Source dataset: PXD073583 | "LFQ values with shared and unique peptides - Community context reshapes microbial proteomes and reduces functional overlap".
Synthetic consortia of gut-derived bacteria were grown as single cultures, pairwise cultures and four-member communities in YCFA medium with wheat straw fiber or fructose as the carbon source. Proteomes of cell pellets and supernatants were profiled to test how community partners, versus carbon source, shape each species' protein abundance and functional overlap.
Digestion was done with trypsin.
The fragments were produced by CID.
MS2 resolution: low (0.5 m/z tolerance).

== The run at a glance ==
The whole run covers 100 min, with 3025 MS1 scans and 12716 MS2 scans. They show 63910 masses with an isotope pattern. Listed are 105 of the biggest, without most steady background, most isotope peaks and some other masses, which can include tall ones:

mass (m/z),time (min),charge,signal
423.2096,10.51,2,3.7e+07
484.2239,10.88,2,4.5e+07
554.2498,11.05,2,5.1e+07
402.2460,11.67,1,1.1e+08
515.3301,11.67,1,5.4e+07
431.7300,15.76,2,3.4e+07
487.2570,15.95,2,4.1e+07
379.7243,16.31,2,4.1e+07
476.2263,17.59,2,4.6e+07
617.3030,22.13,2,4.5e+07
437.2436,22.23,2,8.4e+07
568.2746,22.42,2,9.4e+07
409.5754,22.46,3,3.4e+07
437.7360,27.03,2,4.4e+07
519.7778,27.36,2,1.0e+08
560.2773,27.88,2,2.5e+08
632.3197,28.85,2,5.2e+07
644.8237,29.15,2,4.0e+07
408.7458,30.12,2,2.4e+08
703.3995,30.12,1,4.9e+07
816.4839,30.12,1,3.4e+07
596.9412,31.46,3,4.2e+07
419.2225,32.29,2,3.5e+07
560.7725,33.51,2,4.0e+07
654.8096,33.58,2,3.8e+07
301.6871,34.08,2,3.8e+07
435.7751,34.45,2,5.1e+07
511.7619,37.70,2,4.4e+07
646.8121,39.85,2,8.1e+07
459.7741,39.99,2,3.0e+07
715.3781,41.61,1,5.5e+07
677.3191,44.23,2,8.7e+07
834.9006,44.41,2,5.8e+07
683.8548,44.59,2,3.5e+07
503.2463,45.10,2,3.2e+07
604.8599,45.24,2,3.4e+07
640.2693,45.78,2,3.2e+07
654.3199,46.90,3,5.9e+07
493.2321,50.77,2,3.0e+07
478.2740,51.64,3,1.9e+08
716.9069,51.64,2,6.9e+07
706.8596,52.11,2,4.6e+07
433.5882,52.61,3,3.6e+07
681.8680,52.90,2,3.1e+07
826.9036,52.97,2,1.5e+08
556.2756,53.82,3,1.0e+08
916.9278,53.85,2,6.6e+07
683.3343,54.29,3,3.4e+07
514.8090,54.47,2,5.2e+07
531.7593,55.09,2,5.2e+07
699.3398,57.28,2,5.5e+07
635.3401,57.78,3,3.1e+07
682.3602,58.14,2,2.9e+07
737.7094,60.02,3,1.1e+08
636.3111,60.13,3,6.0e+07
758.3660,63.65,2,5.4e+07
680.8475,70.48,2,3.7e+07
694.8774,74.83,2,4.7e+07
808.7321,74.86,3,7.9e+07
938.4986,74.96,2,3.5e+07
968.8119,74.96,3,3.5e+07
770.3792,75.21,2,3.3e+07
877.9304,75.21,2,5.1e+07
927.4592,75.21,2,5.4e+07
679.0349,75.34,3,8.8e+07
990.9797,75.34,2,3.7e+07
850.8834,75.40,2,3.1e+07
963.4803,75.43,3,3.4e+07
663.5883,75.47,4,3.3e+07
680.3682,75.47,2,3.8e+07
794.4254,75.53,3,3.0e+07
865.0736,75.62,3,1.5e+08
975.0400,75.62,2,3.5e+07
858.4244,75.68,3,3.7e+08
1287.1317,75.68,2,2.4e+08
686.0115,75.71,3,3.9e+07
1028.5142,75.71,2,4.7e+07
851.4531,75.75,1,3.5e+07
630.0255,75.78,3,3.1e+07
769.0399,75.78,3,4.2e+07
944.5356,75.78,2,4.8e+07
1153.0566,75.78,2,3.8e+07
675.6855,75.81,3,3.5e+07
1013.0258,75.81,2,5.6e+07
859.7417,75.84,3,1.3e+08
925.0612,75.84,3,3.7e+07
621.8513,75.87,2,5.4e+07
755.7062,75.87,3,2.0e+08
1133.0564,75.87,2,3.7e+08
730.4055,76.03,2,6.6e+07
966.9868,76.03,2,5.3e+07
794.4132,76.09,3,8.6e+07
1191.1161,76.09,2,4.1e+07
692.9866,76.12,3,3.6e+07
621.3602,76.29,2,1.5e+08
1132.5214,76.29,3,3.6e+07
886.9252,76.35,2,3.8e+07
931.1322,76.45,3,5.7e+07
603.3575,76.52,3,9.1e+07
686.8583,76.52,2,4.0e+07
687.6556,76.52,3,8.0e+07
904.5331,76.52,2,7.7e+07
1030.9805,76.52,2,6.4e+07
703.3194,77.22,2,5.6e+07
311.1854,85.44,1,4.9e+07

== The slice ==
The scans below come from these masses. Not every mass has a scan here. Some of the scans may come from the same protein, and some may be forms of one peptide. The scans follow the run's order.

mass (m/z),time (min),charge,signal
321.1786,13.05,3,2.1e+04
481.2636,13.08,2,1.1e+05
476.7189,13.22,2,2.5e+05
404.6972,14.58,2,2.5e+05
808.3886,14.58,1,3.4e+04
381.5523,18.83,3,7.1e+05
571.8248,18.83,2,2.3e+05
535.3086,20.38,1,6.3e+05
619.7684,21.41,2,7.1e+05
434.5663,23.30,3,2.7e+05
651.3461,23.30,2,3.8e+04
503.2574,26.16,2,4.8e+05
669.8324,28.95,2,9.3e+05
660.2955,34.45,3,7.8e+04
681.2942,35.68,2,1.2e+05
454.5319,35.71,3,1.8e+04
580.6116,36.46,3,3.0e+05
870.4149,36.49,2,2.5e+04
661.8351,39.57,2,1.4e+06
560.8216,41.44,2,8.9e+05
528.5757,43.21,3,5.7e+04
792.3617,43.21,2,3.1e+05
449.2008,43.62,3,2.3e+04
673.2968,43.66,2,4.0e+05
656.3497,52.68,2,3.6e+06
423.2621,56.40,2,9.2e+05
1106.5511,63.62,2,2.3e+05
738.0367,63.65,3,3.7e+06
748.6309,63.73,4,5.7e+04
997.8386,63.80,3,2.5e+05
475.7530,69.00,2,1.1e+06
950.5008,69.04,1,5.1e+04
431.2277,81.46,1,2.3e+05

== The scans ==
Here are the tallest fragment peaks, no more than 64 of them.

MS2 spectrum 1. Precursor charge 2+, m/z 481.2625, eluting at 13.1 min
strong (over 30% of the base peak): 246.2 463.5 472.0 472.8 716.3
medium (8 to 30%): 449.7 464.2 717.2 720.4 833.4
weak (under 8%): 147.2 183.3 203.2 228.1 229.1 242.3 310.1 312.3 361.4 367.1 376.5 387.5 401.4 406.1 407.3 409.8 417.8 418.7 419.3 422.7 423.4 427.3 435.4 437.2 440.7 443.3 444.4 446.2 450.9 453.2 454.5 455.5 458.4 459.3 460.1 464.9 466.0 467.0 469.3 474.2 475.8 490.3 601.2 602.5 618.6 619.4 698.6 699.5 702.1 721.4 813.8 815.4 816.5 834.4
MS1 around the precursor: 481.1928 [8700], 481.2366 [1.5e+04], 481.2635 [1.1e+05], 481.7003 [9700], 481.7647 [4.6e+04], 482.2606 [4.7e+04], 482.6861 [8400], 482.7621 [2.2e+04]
Interpreted peaks: 147.2 = y1, 246.2 = y2, 490.3 = y4, 720.4 = y6, 833.4 = y7, 716.3 = b6, 699.5 = b6-NH3, 472.0 = prec-H2O++, 717.2 = b6 isotope, 721.4 = y6 isotope, 834.4 = y7 isotope
Best match: KITEEDVK (high)
Source protein: Dipeptidase (SAMN02745229_02002, A0A1M5Z768, Butyrivibrio fibrisolvens)

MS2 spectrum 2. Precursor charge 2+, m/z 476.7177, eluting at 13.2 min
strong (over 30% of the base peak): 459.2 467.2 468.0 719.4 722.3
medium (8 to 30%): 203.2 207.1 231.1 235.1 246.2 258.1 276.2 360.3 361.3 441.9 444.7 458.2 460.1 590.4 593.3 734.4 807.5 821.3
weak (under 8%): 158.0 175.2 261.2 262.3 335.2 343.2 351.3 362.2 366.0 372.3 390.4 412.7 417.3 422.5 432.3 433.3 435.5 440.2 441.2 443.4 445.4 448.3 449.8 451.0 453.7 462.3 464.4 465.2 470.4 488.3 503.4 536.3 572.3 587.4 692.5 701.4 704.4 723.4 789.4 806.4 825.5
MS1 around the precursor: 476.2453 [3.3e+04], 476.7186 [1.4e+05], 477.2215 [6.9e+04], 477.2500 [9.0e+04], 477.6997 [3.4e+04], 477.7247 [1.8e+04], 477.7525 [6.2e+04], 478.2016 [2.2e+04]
Interpreted peaks: 335.2 = y3, 593.3 = y5, 722.3 = y6, 821.3 = y7, 231.1 = b2, 360.3 = b3, 719.4 = b6, 806.4 = b7, 704.4 = y6-H2O, 203.2 = a2, 468.0 = prec-H2O++, 723.4 = y6 isotope
Best match: MVEEETSK (very high)
Source protein: Dipeptidase (SAMN02745229_02002, A0A1M5Z768, Butyrivibrio fibrisolvens)

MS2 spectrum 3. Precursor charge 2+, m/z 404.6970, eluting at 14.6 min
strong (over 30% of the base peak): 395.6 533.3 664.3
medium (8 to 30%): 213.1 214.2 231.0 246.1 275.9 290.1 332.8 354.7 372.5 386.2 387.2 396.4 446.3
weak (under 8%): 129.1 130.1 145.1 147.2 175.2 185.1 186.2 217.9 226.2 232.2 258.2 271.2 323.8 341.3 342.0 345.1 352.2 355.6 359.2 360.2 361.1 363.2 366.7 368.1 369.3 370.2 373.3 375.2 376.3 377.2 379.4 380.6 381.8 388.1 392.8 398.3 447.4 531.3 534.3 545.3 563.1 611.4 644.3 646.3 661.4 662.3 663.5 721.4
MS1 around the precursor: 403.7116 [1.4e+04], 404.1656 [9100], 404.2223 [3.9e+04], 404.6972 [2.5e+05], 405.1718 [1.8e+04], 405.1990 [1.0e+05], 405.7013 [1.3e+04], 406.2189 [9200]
Interpreted peaks: 147.2 = y1, 246.1 = y2, 375.2 = y3, 446.3 = y4, 533.3 = y5, 664.3 = y6, 332.8 = y6++, 721.4 = y7, 145.1 = b2, 275.9 = b3, 363.2 = b4, 563.1 = b6, 662.3 = b7, 129.1 = y1-H2O, 345.1 = b4-H2O, 545.3 = b6-H2O, 644.3 = b7-H2O, 395.6 = prec-H2O++, 447.4 = y4 isotope, 534.3 = y5 isotope, 663.5 = b7 isotope
Best match: SGMSAEVK (very high)
Source protein: RND family efflux transporter, MFP subunit (SAMN02745229_03661, A0A1M6E4U2, Butyrivibrio fibrisolvens)

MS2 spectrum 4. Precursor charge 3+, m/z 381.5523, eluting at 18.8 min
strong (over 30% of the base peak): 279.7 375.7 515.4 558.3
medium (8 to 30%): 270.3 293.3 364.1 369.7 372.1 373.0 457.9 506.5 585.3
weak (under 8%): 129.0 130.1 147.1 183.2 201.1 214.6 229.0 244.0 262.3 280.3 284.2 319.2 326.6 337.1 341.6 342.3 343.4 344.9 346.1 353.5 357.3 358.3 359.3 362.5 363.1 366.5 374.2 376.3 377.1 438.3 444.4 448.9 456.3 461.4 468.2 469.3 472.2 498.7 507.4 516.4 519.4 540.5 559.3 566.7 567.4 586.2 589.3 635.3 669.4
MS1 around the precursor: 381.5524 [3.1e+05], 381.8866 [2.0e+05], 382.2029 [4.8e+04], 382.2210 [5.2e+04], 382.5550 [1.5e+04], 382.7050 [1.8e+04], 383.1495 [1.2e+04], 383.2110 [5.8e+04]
Interpreted peaks: 147.1 = y1, 461.4 = y4, 558.3 = y5, 279.7 = y5++, 457.9 = y8++, 515.4 = y9++, 585.3 = b5, 293.3 = b5++, 341.6 = b6++, 506.5 = y9-H2O++, 375.7 = prec-H2O+++, 559.3 = y5 isotope, 586.2 = b5 isotope
Best match: LDKVEPSQVK (very high)
Source protein: ATP synthase subunit alpha (atpA, A0A1M6DXS7, Butyrivibrio fibrisolvens)

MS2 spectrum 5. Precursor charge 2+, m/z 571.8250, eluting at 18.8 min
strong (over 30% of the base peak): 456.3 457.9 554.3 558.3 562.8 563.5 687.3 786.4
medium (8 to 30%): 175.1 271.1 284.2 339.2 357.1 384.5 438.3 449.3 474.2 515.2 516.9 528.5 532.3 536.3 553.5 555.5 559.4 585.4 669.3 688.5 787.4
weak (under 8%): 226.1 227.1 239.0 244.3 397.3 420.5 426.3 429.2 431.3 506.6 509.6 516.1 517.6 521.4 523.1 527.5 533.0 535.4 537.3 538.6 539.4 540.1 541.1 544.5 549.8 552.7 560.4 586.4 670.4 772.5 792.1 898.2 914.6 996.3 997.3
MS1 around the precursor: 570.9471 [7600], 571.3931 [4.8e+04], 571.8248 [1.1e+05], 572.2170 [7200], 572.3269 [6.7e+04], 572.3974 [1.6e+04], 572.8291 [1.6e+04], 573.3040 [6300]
The same neutral mass as scan 4, at another charge and at about the same time. Shared peaks include that scan's b5, y5, y8++ and y9++.
Interpreted peaks: 558.3 = y5, 687.3 = y6, 786.4 = y7, 914.6 = y8, 457.9 = y8++, 515.2 = y9++, 357.1 = b3, 456.3 = b4, 585.4 = b5, 669.3 = y6-H2O, 339.2 = b3-H2O, 438.3 = b4-H2O, 562.8 = prec-H2O++, 559.4 = y5 isotope, 586.4 = b5 isotope, 688.5 = y6 isotope, 787.4 = y7 isotope
Best match: LDKVEPSQVK (very high)
Source protein: ATP synthase subunit alpha (atpA, A0A1M6DXS7, Butyrivibrio fibrisolvens)

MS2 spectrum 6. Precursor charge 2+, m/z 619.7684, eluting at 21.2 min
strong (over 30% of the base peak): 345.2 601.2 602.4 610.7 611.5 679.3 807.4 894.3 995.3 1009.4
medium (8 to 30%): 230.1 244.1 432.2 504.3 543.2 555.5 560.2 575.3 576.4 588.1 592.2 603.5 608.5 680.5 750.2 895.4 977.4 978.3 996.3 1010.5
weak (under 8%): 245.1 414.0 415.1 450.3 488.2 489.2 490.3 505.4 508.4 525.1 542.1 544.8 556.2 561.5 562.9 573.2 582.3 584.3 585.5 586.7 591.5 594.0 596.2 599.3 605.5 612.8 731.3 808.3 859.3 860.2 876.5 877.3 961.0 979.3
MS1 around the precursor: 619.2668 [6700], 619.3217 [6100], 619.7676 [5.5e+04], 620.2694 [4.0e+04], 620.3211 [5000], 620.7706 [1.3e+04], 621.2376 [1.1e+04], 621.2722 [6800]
Interpreted peaks: 244.1 = y2, 345.2 = y3, 508.4 = y4, 679.3 = y6, 807.4 = y8, 1009.4 = y10, 562.9 = y11++, 230.1 = b2, 432.2 = b4, 489.2 = b5, 560.2 = b6, 731.3 = b8, 995.3 = b10, 415.1 = b4-NH3, 542.1 = b6-H2O, 543.2 = b6-NH3, 599.3 = b7-H2O, 894.3 = b9 or y9, 610.7 = prec-H2O++, 680.5 = y6 isotope, 808.3 = y8 isotope, 996.3 = b10 isotope, 1010.5 = y10 isotope
Best match: NDDSGAGNYTPK (very high)
Source protein: Dipeptidase (SAMN02745229_02002, A0A1M5Z768, Butyrivibrio fibrisolvens)

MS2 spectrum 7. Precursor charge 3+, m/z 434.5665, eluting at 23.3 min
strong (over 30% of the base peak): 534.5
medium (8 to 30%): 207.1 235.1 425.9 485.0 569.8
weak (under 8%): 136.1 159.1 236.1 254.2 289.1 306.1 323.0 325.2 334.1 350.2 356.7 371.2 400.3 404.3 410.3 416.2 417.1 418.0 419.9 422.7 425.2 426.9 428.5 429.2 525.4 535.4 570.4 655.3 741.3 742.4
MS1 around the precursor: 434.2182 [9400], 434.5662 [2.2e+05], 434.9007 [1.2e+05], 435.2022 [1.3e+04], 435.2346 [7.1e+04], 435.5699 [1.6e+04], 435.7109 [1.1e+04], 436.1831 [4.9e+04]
Interpreted peaks: 400.3 = y3, 741.3 = y6, 485.0 = y8++, 534.5 = y9++, 356.7 = y9+++, 569.8 = y10++, 235.1 = b2, 207.1 = a2, 306.1 = a3, 742.4 = y6 isotope
Best match: YAVVKPEDQPR (very high)
Source protein: Dipeptidase (SAMN02745229_02002, A0A1M5Z768, Butyrivibrio fibrisolvens)

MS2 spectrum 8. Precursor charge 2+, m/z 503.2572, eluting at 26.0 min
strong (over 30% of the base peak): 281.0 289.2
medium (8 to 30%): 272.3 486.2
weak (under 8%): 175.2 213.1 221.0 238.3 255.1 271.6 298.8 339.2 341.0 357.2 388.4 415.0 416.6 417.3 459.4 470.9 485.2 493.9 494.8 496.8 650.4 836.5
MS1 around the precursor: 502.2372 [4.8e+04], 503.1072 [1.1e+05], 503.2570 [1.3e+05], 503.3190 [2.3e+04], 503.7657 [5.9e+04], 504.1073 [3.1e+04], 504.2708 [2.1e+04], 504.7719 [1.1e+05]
Interpreted peaks: none made
Best match: no confident match

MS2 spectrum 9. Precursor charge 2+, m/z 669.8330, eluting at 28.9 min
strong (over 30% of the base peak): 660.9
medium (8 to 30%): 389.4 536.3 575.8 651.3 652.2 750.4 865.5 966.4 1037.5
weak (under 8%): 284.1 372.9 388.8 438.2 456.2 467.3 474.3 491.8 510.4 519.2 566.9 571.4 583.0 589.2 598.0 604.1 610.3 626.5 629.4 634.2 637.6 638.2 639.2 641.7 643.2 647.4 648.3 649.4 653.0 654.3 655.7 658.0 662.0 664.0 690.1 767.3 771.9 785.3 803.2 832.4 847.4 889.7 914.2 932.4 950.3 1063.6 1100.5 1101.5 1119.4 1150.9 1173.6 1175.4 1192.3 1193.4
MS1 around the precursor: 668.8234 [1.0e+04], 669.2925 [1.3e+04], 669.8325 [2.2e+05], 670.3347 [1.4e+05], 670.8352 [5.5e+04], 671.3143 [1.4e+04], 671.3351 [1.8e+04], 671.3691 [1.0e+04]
Interpreted peaks: 389.4 = y3, 536.3 = y4, 649.4 = y5, 750.4 = y6, 865.5 = y7, 966.4 = y8, 1037.5 = y9, 575.8 = y10++, 474.3 = b5, 589.2 = b6, 690.1 = b7, 803.2 = b8, 950.3 = b9, 1192.3 = b11, 566.9 = y10-H2O++, 456.2 = b5-H2O, 785.3 = b8-H2O, 932.4 = b9-H2O, 660.9 = prec-H2O++, 1193.4 = b11 isotope
Best match: TSIATDTIM[Oxidation]NQK (very high)
Source protein: ATP synthase subunit alpha (atpA, A0A1M6DXS7, Butyrivibrio fibrisolvens)

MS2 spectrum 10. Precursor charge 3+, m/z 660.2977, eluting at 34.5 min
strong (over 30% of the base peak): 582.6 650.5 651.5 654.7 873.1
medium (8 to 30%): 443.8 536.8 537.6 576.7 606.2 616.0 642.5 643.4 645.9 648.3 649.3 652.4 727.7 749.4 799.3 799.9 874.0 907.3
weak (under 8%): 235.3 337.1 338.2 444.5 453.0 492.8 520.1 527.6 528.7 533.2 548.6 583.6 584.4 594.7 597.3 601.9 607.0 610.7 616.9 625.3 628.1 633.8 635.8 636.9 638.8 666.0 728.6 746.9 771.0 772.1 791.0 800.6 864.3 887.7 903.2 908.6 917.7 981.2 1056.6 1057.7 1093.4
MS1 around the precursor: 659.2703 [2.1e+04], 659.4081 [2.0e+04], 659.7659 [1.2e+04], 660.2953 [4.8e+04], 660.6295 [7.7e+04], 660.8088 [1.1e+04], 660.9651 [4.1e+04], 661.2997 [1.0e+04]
Interpreted peaks: 650.5 = y5, 749.4 = y6, 443.8 = y7++, 536.8 = y9++, 727.7 = y12++, 771.0 = y13++, 799.3 = y14++, 873.1 = y15++, 582.6 = y15+++, 908.6 = y16++, 606.2 = y16+++, 235.3 = b2, 907.3 = b8, 1093.4 = b10, 616.0 = b11++, 746.9 = b13++, 654.7 = prec-H2O+++
Best match: YAFGSHEDADHVYNTPR (very high)
Source protein: Dipeptidase (SAMN02745229_02002, A0A1M5Z768, Butyrivibrio fibrisolvens)

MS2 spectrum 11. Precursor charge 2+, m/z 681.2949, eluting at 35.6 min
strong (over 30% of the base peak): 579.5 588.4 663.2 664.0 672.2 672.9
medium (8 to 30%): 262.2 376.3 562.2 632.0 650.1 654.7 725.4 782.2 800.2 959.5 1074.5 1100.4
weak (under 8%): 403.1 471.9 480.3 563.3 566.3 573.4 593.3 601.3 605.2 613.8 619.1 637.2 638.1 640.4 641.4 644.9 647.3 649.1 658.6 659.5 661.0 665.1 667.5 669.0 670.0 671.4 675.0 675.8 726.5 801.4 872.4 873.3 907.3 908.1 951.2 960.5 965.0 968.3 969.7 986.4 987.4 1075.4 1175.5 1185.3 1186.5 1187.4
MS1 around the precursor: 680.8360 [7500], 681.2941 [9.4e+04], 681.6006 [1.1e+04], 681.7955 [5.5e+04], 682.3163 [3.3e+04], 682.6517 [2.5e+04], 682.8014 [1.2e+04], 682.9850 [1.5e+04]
Interpreted peaks: 262.2 = y2, 376.3 = y3, 562.2 = y4, 725.4 = y5, 872.4 = y6, 959.5 = y7, 1074.5 = y8, 1175.5 = y9, 588.4 = y9++, 632.0 = y10++, 403.1 = b4, 637.2 = b6, 800.2 = b7, 986.4 = b8, 1100.4 = b9, 1187.4 = b10, 579.5 = y9-H2O++, 619.1 = b6-H2O, 782.2 = b7-H2O, 968.3 = b8-H2O, 672.2 = prec-H2O++, 563.3 = y4 isotope, 726.5 = y5 isotope, 801.4 = b7 isotope, 960.5 = y7 isotope, 987.4 = b8 isotope, 1075.4 = y8 isotope
Best match: VSTDSM[Oxidation]YWNSR (very high)
Source protein: Dipeptidase (SAMN02745229_02002, A0A1M5Z768, Butyrivibrio fibrisolvens)

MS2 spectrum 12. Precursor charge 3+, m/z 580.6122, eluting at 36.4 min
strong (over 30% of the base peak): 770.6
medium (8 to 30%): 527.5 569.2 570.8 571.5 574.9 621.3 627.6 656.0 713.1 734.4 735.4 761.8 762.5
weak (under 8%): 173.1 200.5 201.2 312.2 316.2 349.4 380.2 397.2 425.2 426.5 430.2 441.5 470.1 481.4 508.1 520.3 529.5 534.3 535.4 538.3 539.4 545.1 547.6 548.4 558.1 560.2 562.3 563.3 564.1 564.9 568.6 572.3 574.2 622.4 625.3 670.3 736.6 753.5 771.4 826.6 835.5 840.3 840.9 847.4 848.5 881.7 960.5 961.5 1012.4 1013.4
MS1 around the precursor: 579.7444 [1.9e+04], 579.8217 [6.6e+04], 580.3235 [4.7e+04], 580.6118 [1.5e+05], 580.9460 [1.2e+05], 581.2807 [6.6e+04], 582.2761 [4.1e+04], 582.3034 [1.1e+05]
Interpreted peaks: 441.5 = y7++, 527.5 = y9++, 570.8 = y10++, 627.6 = y11++, 656.0 = y12++, 713.1 = y13++, 770.6 = y14++, 201.2 = b2, 316.2 = b3, 761.8 = y14-H2O++ or y14-NH3++, 574.9 = prec-H2O+++
Best match: AEDNGLSGDSLTNYKR (very high)
Source protein: RND family efflux transporter, MFP subunit (SAMN02745229_03661, A0A1M6E4U2, Butyrivibrio fibrisolvens)

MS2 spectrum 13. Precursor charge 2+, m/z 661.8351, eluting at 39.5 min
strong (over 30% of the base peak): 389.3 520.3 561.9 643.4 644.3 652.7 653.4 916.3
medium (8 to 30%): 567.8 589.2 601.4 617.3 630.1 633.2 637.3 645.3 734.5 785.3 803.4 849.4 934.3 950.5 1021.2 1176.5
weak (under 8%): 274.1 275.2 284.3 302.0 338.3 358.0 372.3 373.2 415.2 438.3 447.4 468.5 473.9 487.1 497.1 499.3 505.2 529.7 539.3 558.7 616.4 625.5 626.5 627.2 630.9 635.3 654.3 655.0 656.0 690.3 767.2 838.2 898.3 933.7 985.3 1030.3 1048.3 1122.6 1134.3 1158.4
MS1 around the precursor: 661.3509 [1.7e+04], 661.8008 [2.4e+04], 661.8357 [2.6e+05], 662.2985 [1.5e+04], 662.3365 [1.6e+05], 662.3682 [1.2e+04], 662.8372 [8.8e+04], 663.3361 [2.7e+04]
Compared with scan 9, the neutral mass is about 16.00 Da lighter. Shared peaks include that scan's b6, b7, b8 and y3. Moved by the same mass: scan 9's b9 to 934.3, b11 to 1176.5, y4 to 520.3, y5 to 633.2, y6 to 734.5.
Interpreted peaks: 389.3 = y3, 520.3 = y4, 633.2 = y5, 734.5 = y6, 849.4 = y7, 950.5 = y8, 1021.2 = y9, 567.8 = y10++, 302.0 = b3, 589.2 = b6, 690.3 = b7, 803.4 = b8, 934.3 = b9, 1048.3 = b10, 1176.5 = b11, 284.3 = b3-H2O, 785.3 = b8-H2O, 916.3 = b9-H2O, 1030.3 = b10-H2O, 1158.4 = b11-H2O, 274.1 = a3, 652.7 = prec-H2O++
Best match: TSIATDTIMNQK (very high)
Source protein: ATP synthase subunit alpha (atpA, A0A1M6DXS7, Butyrivibrio fibrisolvens)

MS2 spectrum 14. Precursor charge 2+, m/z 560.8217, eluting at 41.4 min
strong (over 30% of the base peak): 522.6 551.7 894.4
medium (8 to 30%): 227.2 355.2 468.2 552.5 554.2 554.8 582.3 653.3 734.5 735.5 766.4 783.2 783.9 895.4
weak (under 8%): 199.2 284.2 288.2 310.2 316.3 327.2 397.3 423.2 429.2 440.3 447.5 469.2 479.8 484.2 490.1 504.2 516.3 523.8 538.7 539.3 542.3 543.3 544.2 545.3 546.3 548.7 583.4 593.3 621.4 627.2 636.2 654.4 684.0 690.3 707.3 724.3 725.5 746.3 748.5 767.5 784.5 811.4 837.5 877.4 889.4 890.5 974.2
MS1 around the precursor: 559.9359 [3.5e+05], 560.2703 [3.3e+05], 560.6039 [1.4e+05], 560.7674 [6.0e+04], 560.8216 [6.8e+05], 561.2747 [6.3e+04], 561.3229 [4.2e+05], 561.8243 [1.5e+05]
Interpreted peaks: 310.2 = y2, 468.2 = y4, 582.3 = y5, 766.4 = y7, 837.5 = y8, 894.4 = y9, 504.2 = y10++, 227.2 = b2, 284.2 = b3, 355.2 = b4, 539.3 = b6, 724.3 = b8, 811.4 = b9, 877.4 = y9-NH3, 199.2 = a2, 440.3 = a5, 653.3 = y6 or b7, 551.7 = prec-H2O++, 469.2 = y4 isotope, 583.4 = y5 isotope, 767.5 = y7 isotope, 895.4 = y9 isotope
Best match: LIGALANASYK (very high)
Source protein: Dipeptidase (SAMN02745229_02002, A0A1M5Z768, Butyrivibrio fibrisolvens)

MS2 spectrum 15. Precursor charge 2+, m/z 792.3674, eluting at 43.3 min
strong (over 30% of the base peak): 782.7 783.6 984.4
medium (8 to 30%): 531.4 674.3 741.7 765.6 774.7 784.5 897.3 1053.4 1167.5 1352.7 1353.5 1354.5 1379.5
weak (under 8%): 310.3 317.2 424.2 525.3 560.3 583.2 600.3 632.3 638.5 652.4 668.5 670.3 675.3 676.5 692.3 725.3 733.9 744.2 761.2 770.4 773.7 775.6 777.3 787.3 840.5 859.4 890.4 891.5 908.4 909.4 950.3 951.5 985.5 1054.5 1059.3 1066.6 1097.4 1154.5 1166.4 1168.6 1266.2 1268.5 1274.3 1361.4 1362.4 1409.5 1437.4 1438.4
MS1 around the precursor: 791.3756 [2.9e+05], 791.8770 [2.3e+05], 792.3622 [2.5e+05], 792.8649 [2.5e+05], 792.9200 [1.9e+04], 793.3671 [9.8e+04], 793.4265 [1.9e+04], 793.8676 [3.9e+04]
Interpreted peaks: 310.3 = y2, 424.2 = y3, 525.3 = y4, 638.5 = y5, 725.3 = y6, 840.5 = y7, 897.3 = y8, 984.4 = y9, 1097.4 = y10, 1154.5 = y11, 1268.5 = y12, 692.3 = y13++, 600.3 = b6, 744.2 = b8, 859.4 = b9, 1059.3 = b11, 1437.4 = b14, 583.2 = b6-NH3, 670.3 = b7-NH3, 783.6 = prec-H2O++, 985.5 = y9 isotope, 1438.4 = b14 isotope
Best match: AEDNGLSGDSLTNYK (very high)
Source protein: RND family efflux transporter, MFP subunit (SAMN02745229_03661, A0A1M6E4U2, Butyrivibrio fibrisolvens)

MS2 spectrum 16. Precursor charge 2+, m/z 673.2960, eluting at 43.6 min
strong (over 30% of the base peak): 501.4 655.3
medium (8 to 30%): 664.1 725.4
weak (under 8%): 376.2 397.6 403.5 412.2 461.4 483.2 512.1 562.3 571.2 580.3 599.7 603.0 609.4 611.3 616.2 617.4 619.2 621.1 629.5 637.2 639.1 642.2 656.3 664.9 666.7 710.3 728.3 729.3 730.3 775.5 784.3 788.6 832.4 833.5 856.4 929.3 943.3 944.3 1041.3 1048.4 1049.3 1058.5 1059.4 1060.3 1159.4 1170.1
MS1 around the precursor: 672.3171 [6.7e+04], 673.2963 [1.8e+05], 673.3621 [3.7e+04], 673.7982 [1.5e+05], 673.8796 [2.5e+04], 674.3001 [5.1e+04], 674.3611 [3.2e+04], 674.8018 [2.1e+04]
Compared with scan 11, the neutral mass is about 16.00 Da lighter. The peaks in common include that scan's y4 and y5. Shifted by that mass, divided by the ion's charge: that scan's b6 to 621.1, y6 to 856.4, y7 to 943.3, y9++ to 580.3.
Interpreted peaks: 562.3 = y4, 725.4 = y5, 856.4 = y6, 943.3 = y7, 580.3 = y9++, 621.1 = b6, 571.2 = y9-H2O++, 664.1 = prec-H2O++
Best match: VSTDSMYWNSR (very high)
Source protein: Dipeptidase (SAMN02745229_02002, A0A1M5Z768, Butyrivibrio fibrisolvens)

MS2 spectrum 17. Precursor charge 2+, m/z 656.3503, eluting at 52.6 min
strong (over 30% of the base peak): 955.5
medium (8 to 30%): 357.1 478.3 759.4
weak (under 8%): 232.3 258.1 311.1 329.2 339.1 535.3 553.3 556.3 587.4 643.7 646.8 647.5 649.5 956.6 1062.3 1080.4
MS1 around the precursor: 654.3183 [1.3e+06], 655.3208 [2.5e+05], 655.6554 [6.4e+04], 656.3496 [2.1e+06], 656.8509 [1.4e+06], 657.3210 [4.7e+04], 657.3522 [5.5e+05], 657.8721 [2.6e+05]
Interpreted peaks: 232.3 = y2, 587.4 = y5, 759.4 = y7, 955.5 = y9, 478.3 = y9++, 258.1 = b3, 357.1 = b4, 553.3 = b6, 339.1 = b4-H2O, 535.3 = b6-H2O, 329.2 = a4, 956.6 = y9 isotope
Best match: EAGVPVGDELIGR (very high)
Source protein: ATP synthase subunit alpha (atpA, A0A1M6DXS7, Butyrivibrio fibrisolvens)

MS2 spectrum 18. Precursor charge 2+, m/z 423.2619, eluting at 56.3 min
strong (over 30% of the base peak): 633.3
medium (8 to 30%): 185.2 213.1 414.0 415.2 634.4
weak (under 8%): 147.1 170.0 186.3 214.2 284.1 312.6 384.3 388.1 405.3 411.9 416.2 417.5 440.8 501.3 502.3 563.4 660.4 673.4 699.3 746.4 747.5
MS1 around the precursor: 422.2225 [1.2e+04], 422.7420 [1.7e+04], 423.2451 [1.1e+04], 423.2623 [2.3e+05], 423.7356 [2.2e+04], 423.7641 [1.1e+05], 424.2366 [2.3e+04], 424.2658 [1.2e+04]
Interpreted peaks: 147.1 = y1, 502.3 = y4, 633.3 = y5, 746.4 = y6, 213.1 = b2, 699.3 = b6, 185.2 = a2, 414.0 = prec-H2O++, 415.2 = prec-NH3++, 634.4 = y5 isotope, 747.5 = y6 isotope
Best match: VLMELLK (moderate)
Source protein: ATP synthase subunit alpha (atpA, A0A1M6DXS7, Butyrivibrio fibrisolvens), if the peptide is right

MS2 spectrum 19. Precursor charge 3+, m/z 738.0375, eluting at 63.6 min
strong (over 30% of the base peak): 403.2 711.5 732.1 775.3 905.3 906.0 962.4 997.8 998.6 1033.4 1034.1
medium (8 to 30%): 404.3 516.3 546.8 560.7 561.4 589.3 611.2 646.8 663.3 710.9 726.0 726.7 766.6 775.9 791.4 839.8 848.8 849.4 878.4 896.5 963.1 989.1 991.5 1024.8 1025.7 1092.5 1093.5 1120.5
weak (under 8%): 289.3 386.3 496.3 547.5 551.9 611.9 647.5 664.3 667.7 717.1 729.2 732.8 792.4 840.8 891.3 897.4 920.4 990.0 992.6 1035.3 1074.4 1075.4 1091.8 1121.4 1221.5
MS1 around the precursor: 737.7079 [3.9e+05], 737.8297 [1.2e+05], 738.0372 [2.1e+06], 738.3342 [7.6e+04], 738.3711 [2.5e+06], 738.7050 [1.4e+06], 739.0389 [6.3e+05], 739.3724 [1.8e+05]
Interpreted peaks: 403.2 = y4, 516.3 = y5, 663.3 = y6, 791.4 = y7, 920.4 = y8, 546.8 = y10++, 611.2 = y11++, 664.3 = b6, 878.4 = b8, 991.5 = b9, 496.3 = b9++, 1120.5 = b10, 560.7 = b10++, 589.3 = b11++, 646.8 = b12++, 710.9 = b13++, 775.3 = b14++, 848.8 = b15++, 905.3 = b16++, 962.4 = b17++, 997.8 = b18++, 1033.4 = b19++, 1074.4 = y10-NH3, 551.9 = b10-H2O++, 839.8 = b15-NH3++ or b15-H2O++, 404.3 = y4 isotope, 792.4 = y7 isotope, 992.6 = b9 isotope, 1121.4 = b10 isotope
Best match: LGEHNIDVLEGNEQFINAAK via the M+1 peak (high)
Source protein: Trypsin (P00761, Sus scrofa), a common contaminant

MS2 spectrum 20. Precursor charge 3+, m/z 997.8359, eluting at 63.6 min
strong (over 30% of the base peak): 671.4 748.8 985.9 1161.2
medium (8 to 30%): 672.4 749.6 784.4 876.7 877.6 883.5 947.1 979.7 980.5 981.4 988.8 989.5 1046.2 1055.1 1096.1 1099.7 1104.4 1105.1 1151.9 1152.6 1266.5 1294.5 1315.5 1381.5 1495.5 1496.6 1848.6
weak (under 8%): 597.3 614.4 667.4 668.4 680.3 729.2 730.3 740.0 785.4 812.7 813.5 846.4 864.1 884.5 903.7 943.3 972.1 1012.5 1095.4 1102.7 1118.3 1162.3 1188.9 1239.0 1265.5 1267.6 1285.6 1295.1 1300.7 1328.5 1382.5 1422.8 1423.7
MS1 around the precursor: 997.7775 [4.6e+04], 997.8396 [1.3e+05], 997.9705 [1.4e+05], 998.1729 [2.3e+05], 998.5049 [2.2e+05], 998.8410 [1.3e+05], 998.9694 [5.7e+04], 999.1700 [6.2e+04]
Interpreted peaks: 671.4 = y7, 784.4 = y8, 883.5 = y9, 1012.5 = y10, 1099.7 = y11, 1300.7 = y13, 748.8 = y15++, 864.1 = y17++, 943.3 = y19++, 1265.5 = b11, 1495.5 = b13, 846.4 = b15++, 903.7 = b16++, 947.1 = b17++, 1055.1 = b19++, 1104.4 = b20++, 1161.2 = b21++, 1294.5 = b24++, 989.5 = b8-NH3, 981.4 = b18-H2O++, 1046.2 = b19-H2O++, 1151.9 = b21-H2O++, 1285.6 = b24-H2O++, 672.4 = y7 isotope, 785.4 = y8 isotope, 884.5 = y9 isotope, 1496.6 = b13 isotope
Best match: DIQTYHTFTGTTEPVNSSEVIPAVTGVK (very high)
Source protein: RND family efflux transporter, MFP subunit (SAMN02745229_03661, A0A1M6E4U2, Butyrivibrio fibrisolvens)

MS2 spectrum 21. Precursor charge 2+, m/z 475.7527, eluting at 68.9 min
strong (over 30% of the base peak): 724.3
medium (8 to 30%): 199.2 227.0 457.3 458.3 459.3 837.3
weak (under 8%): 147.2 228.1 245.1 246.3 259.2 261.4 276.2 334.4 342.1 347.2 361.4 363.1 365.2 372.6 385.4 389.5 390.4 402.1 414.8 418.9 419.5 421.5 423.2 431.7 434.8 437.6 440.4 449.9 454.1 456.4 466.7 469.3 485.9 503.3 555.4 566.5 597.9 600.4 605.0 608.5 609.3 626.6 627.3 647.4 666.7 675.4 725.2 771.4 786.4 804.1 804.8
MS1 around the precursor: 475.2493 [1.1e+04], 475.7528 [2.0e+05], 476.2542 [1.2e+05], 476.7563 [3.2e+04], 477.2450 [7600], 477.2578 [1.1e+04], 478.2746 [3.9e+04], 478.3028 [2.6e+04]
Interpreted peaks: 423.2 = y3, 609.3 = y4, 724.3 = y5, 837.3 = y6, 227.0 = b2, 342.1 = b3, 199.2 = a2, 647.4 = a5, 466.7 = prec-H2O++, 725.2 = y5 isotope
Best match: LLDWFEK (very high)
Source protein: ATP synthase subunit alpha (atpA, A0A1M6DXS7, Butyrivibrio fibrisolvens)

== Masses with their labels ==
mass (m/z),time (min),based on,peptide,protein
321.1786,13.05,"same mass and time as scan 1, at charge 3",KITEEDVK,Dipeptidase (A0A1M5Z768)
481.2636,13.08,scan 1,KITEEDVK,Dipeptidase (A0A1M5Z768)
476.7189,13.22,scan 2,MVEEETSK,Dipeptidase (A0A1M5Z768)
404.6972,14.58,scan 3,SGMSAEVK,"RND family efflux transporter, MFP subunit (A0A1M6E4U2)"
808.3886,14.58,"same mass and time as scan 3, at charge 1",SGMSAEVK,"RND family efflux transporter, MFP subunit (A0A1M6E4U2)"
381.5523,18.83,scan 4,LDKVEPSQVK,atpA
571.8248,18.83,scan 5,LDKVEPSQVK,atpA
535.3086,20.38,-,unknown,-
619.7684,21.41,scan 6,NDDSGAGNYTPK,Dipeptidase (A0A1M5Z768)
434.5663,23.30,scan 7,YAVVKPEDQPR,Dipeptidase (A0A1M5Z768)
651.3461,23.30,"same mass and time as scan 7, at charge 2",YAVVKPEDQPR,Dipeptidase (A0A1M5Z768)
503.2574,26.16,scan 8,unknown,-
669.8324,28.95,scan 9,TSIATDTIM[Oxidation]NQK,atpA
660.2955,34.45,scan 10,YAFGSHEDADHVYNTPR,Dipeptidase (A0A1M5Z768)
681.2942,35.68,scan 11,VSTDSM[Oxidation]YWNSR,Dipeptidase (A0A1M5Z768)
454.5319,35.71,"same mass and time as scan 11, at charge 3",VSTDSM[Oxidation]YWNSR,Dipeptidase (A0A1M5Z768)
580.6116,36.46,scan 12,AEDNGLSGDSLTNYKR,"RND family efflux transporter, MFP subunit (A0A1M6E4U2)"
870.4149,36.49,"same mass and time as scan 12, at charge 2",AEDNGLSGDSLTNYKR,"RND family efflux transporter, MFP subunit (A0A1M6E4U2)"
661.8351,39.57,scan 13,TSIATDTIMNQK,atpA
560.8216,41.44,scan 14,LIGALANASYK,Dipeptidase (A0A1M5Z768)
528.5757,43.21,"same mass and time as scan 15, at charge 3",AEDNGLSGDSLTNYK,"RND family efflux transporter, MFP subunit (A0A1M6E4U2)"
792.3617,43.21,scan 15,AEDNGLSGDSLTNYK,"RND family efflux transporter, MFP subunit (A0A1M6E4U2)"
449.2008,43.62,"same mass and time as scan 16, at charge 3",VSTDSMYWNSR,Dipeptidase (A0A1M5Z768)
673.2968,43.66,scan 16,VSTDSMYWNSR,Dipeptidase (A0A1M5Z768)
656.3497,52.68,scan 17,EAGVPVGDELIGR,atpA
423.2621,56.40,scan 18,VLMELLK (uncertain),"atpA, if the peptide is right"
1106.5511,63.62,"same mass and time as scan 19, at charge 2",LGEHNIDVLEGNEQFINAAK via the M+1 peak,"Trypsin (P00761) of Sus scrofa, a contaminant"
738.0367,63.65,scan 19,LGEHNIDVLEGNEQFINAAK via the M+1 peak,"Trypsin (P00761) of Sus scrofa, a contaminant"
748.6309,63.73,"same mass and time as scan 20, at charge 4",DIQTYHTFTGTTEPVNSSEVIPAVTGVK,"RND family efflux transporter, MFP subunit (A0A1M6E4U2)"
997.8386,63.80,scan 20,DIQTYHTFTGTTEPVNSSEVIPAVTGVK,"RND family efflux transporter, MFP subunit (A0A1M6E4U2)"
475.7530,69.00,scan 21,LLDWFEK,atpA
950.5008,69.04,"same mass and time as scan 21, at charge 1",LLDWFEK,atpA
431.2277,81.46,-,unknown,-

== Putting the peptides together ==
- Scans 1, 2, 6, 7, 10, 11, 14 and 16: 7 peptides of Dipeptidase (SAMN02745229_02002, A0A1M5Z768, Butyrivibrio fibrisolvens). These scans cover residues 23-34, 36-46, 237-253, 291-298, 382-403 and 453-460 of its 482 residues.
- Scans 3, 12, 15 and 20: 4 peptides of RND family efflux transporter, MFP subunit (SAMN02745229_03661, A0A1M6E4U2, Butyrivibrio fibrisolvens). These scans cover residues 51-78, 215-230 and 430-437 of its 534 residues.
- Scans 4, 5, 9, 13, 17 and 21: 4 peptides of ATP synthase subunit alpha (atpA, A0A1M6DXS7, Butyrivibrio fibrisolvens). These scans cover residues 185-197, 267-278, 536-545 and 551-557 of its 597 residues. Scan 18 may belong here too.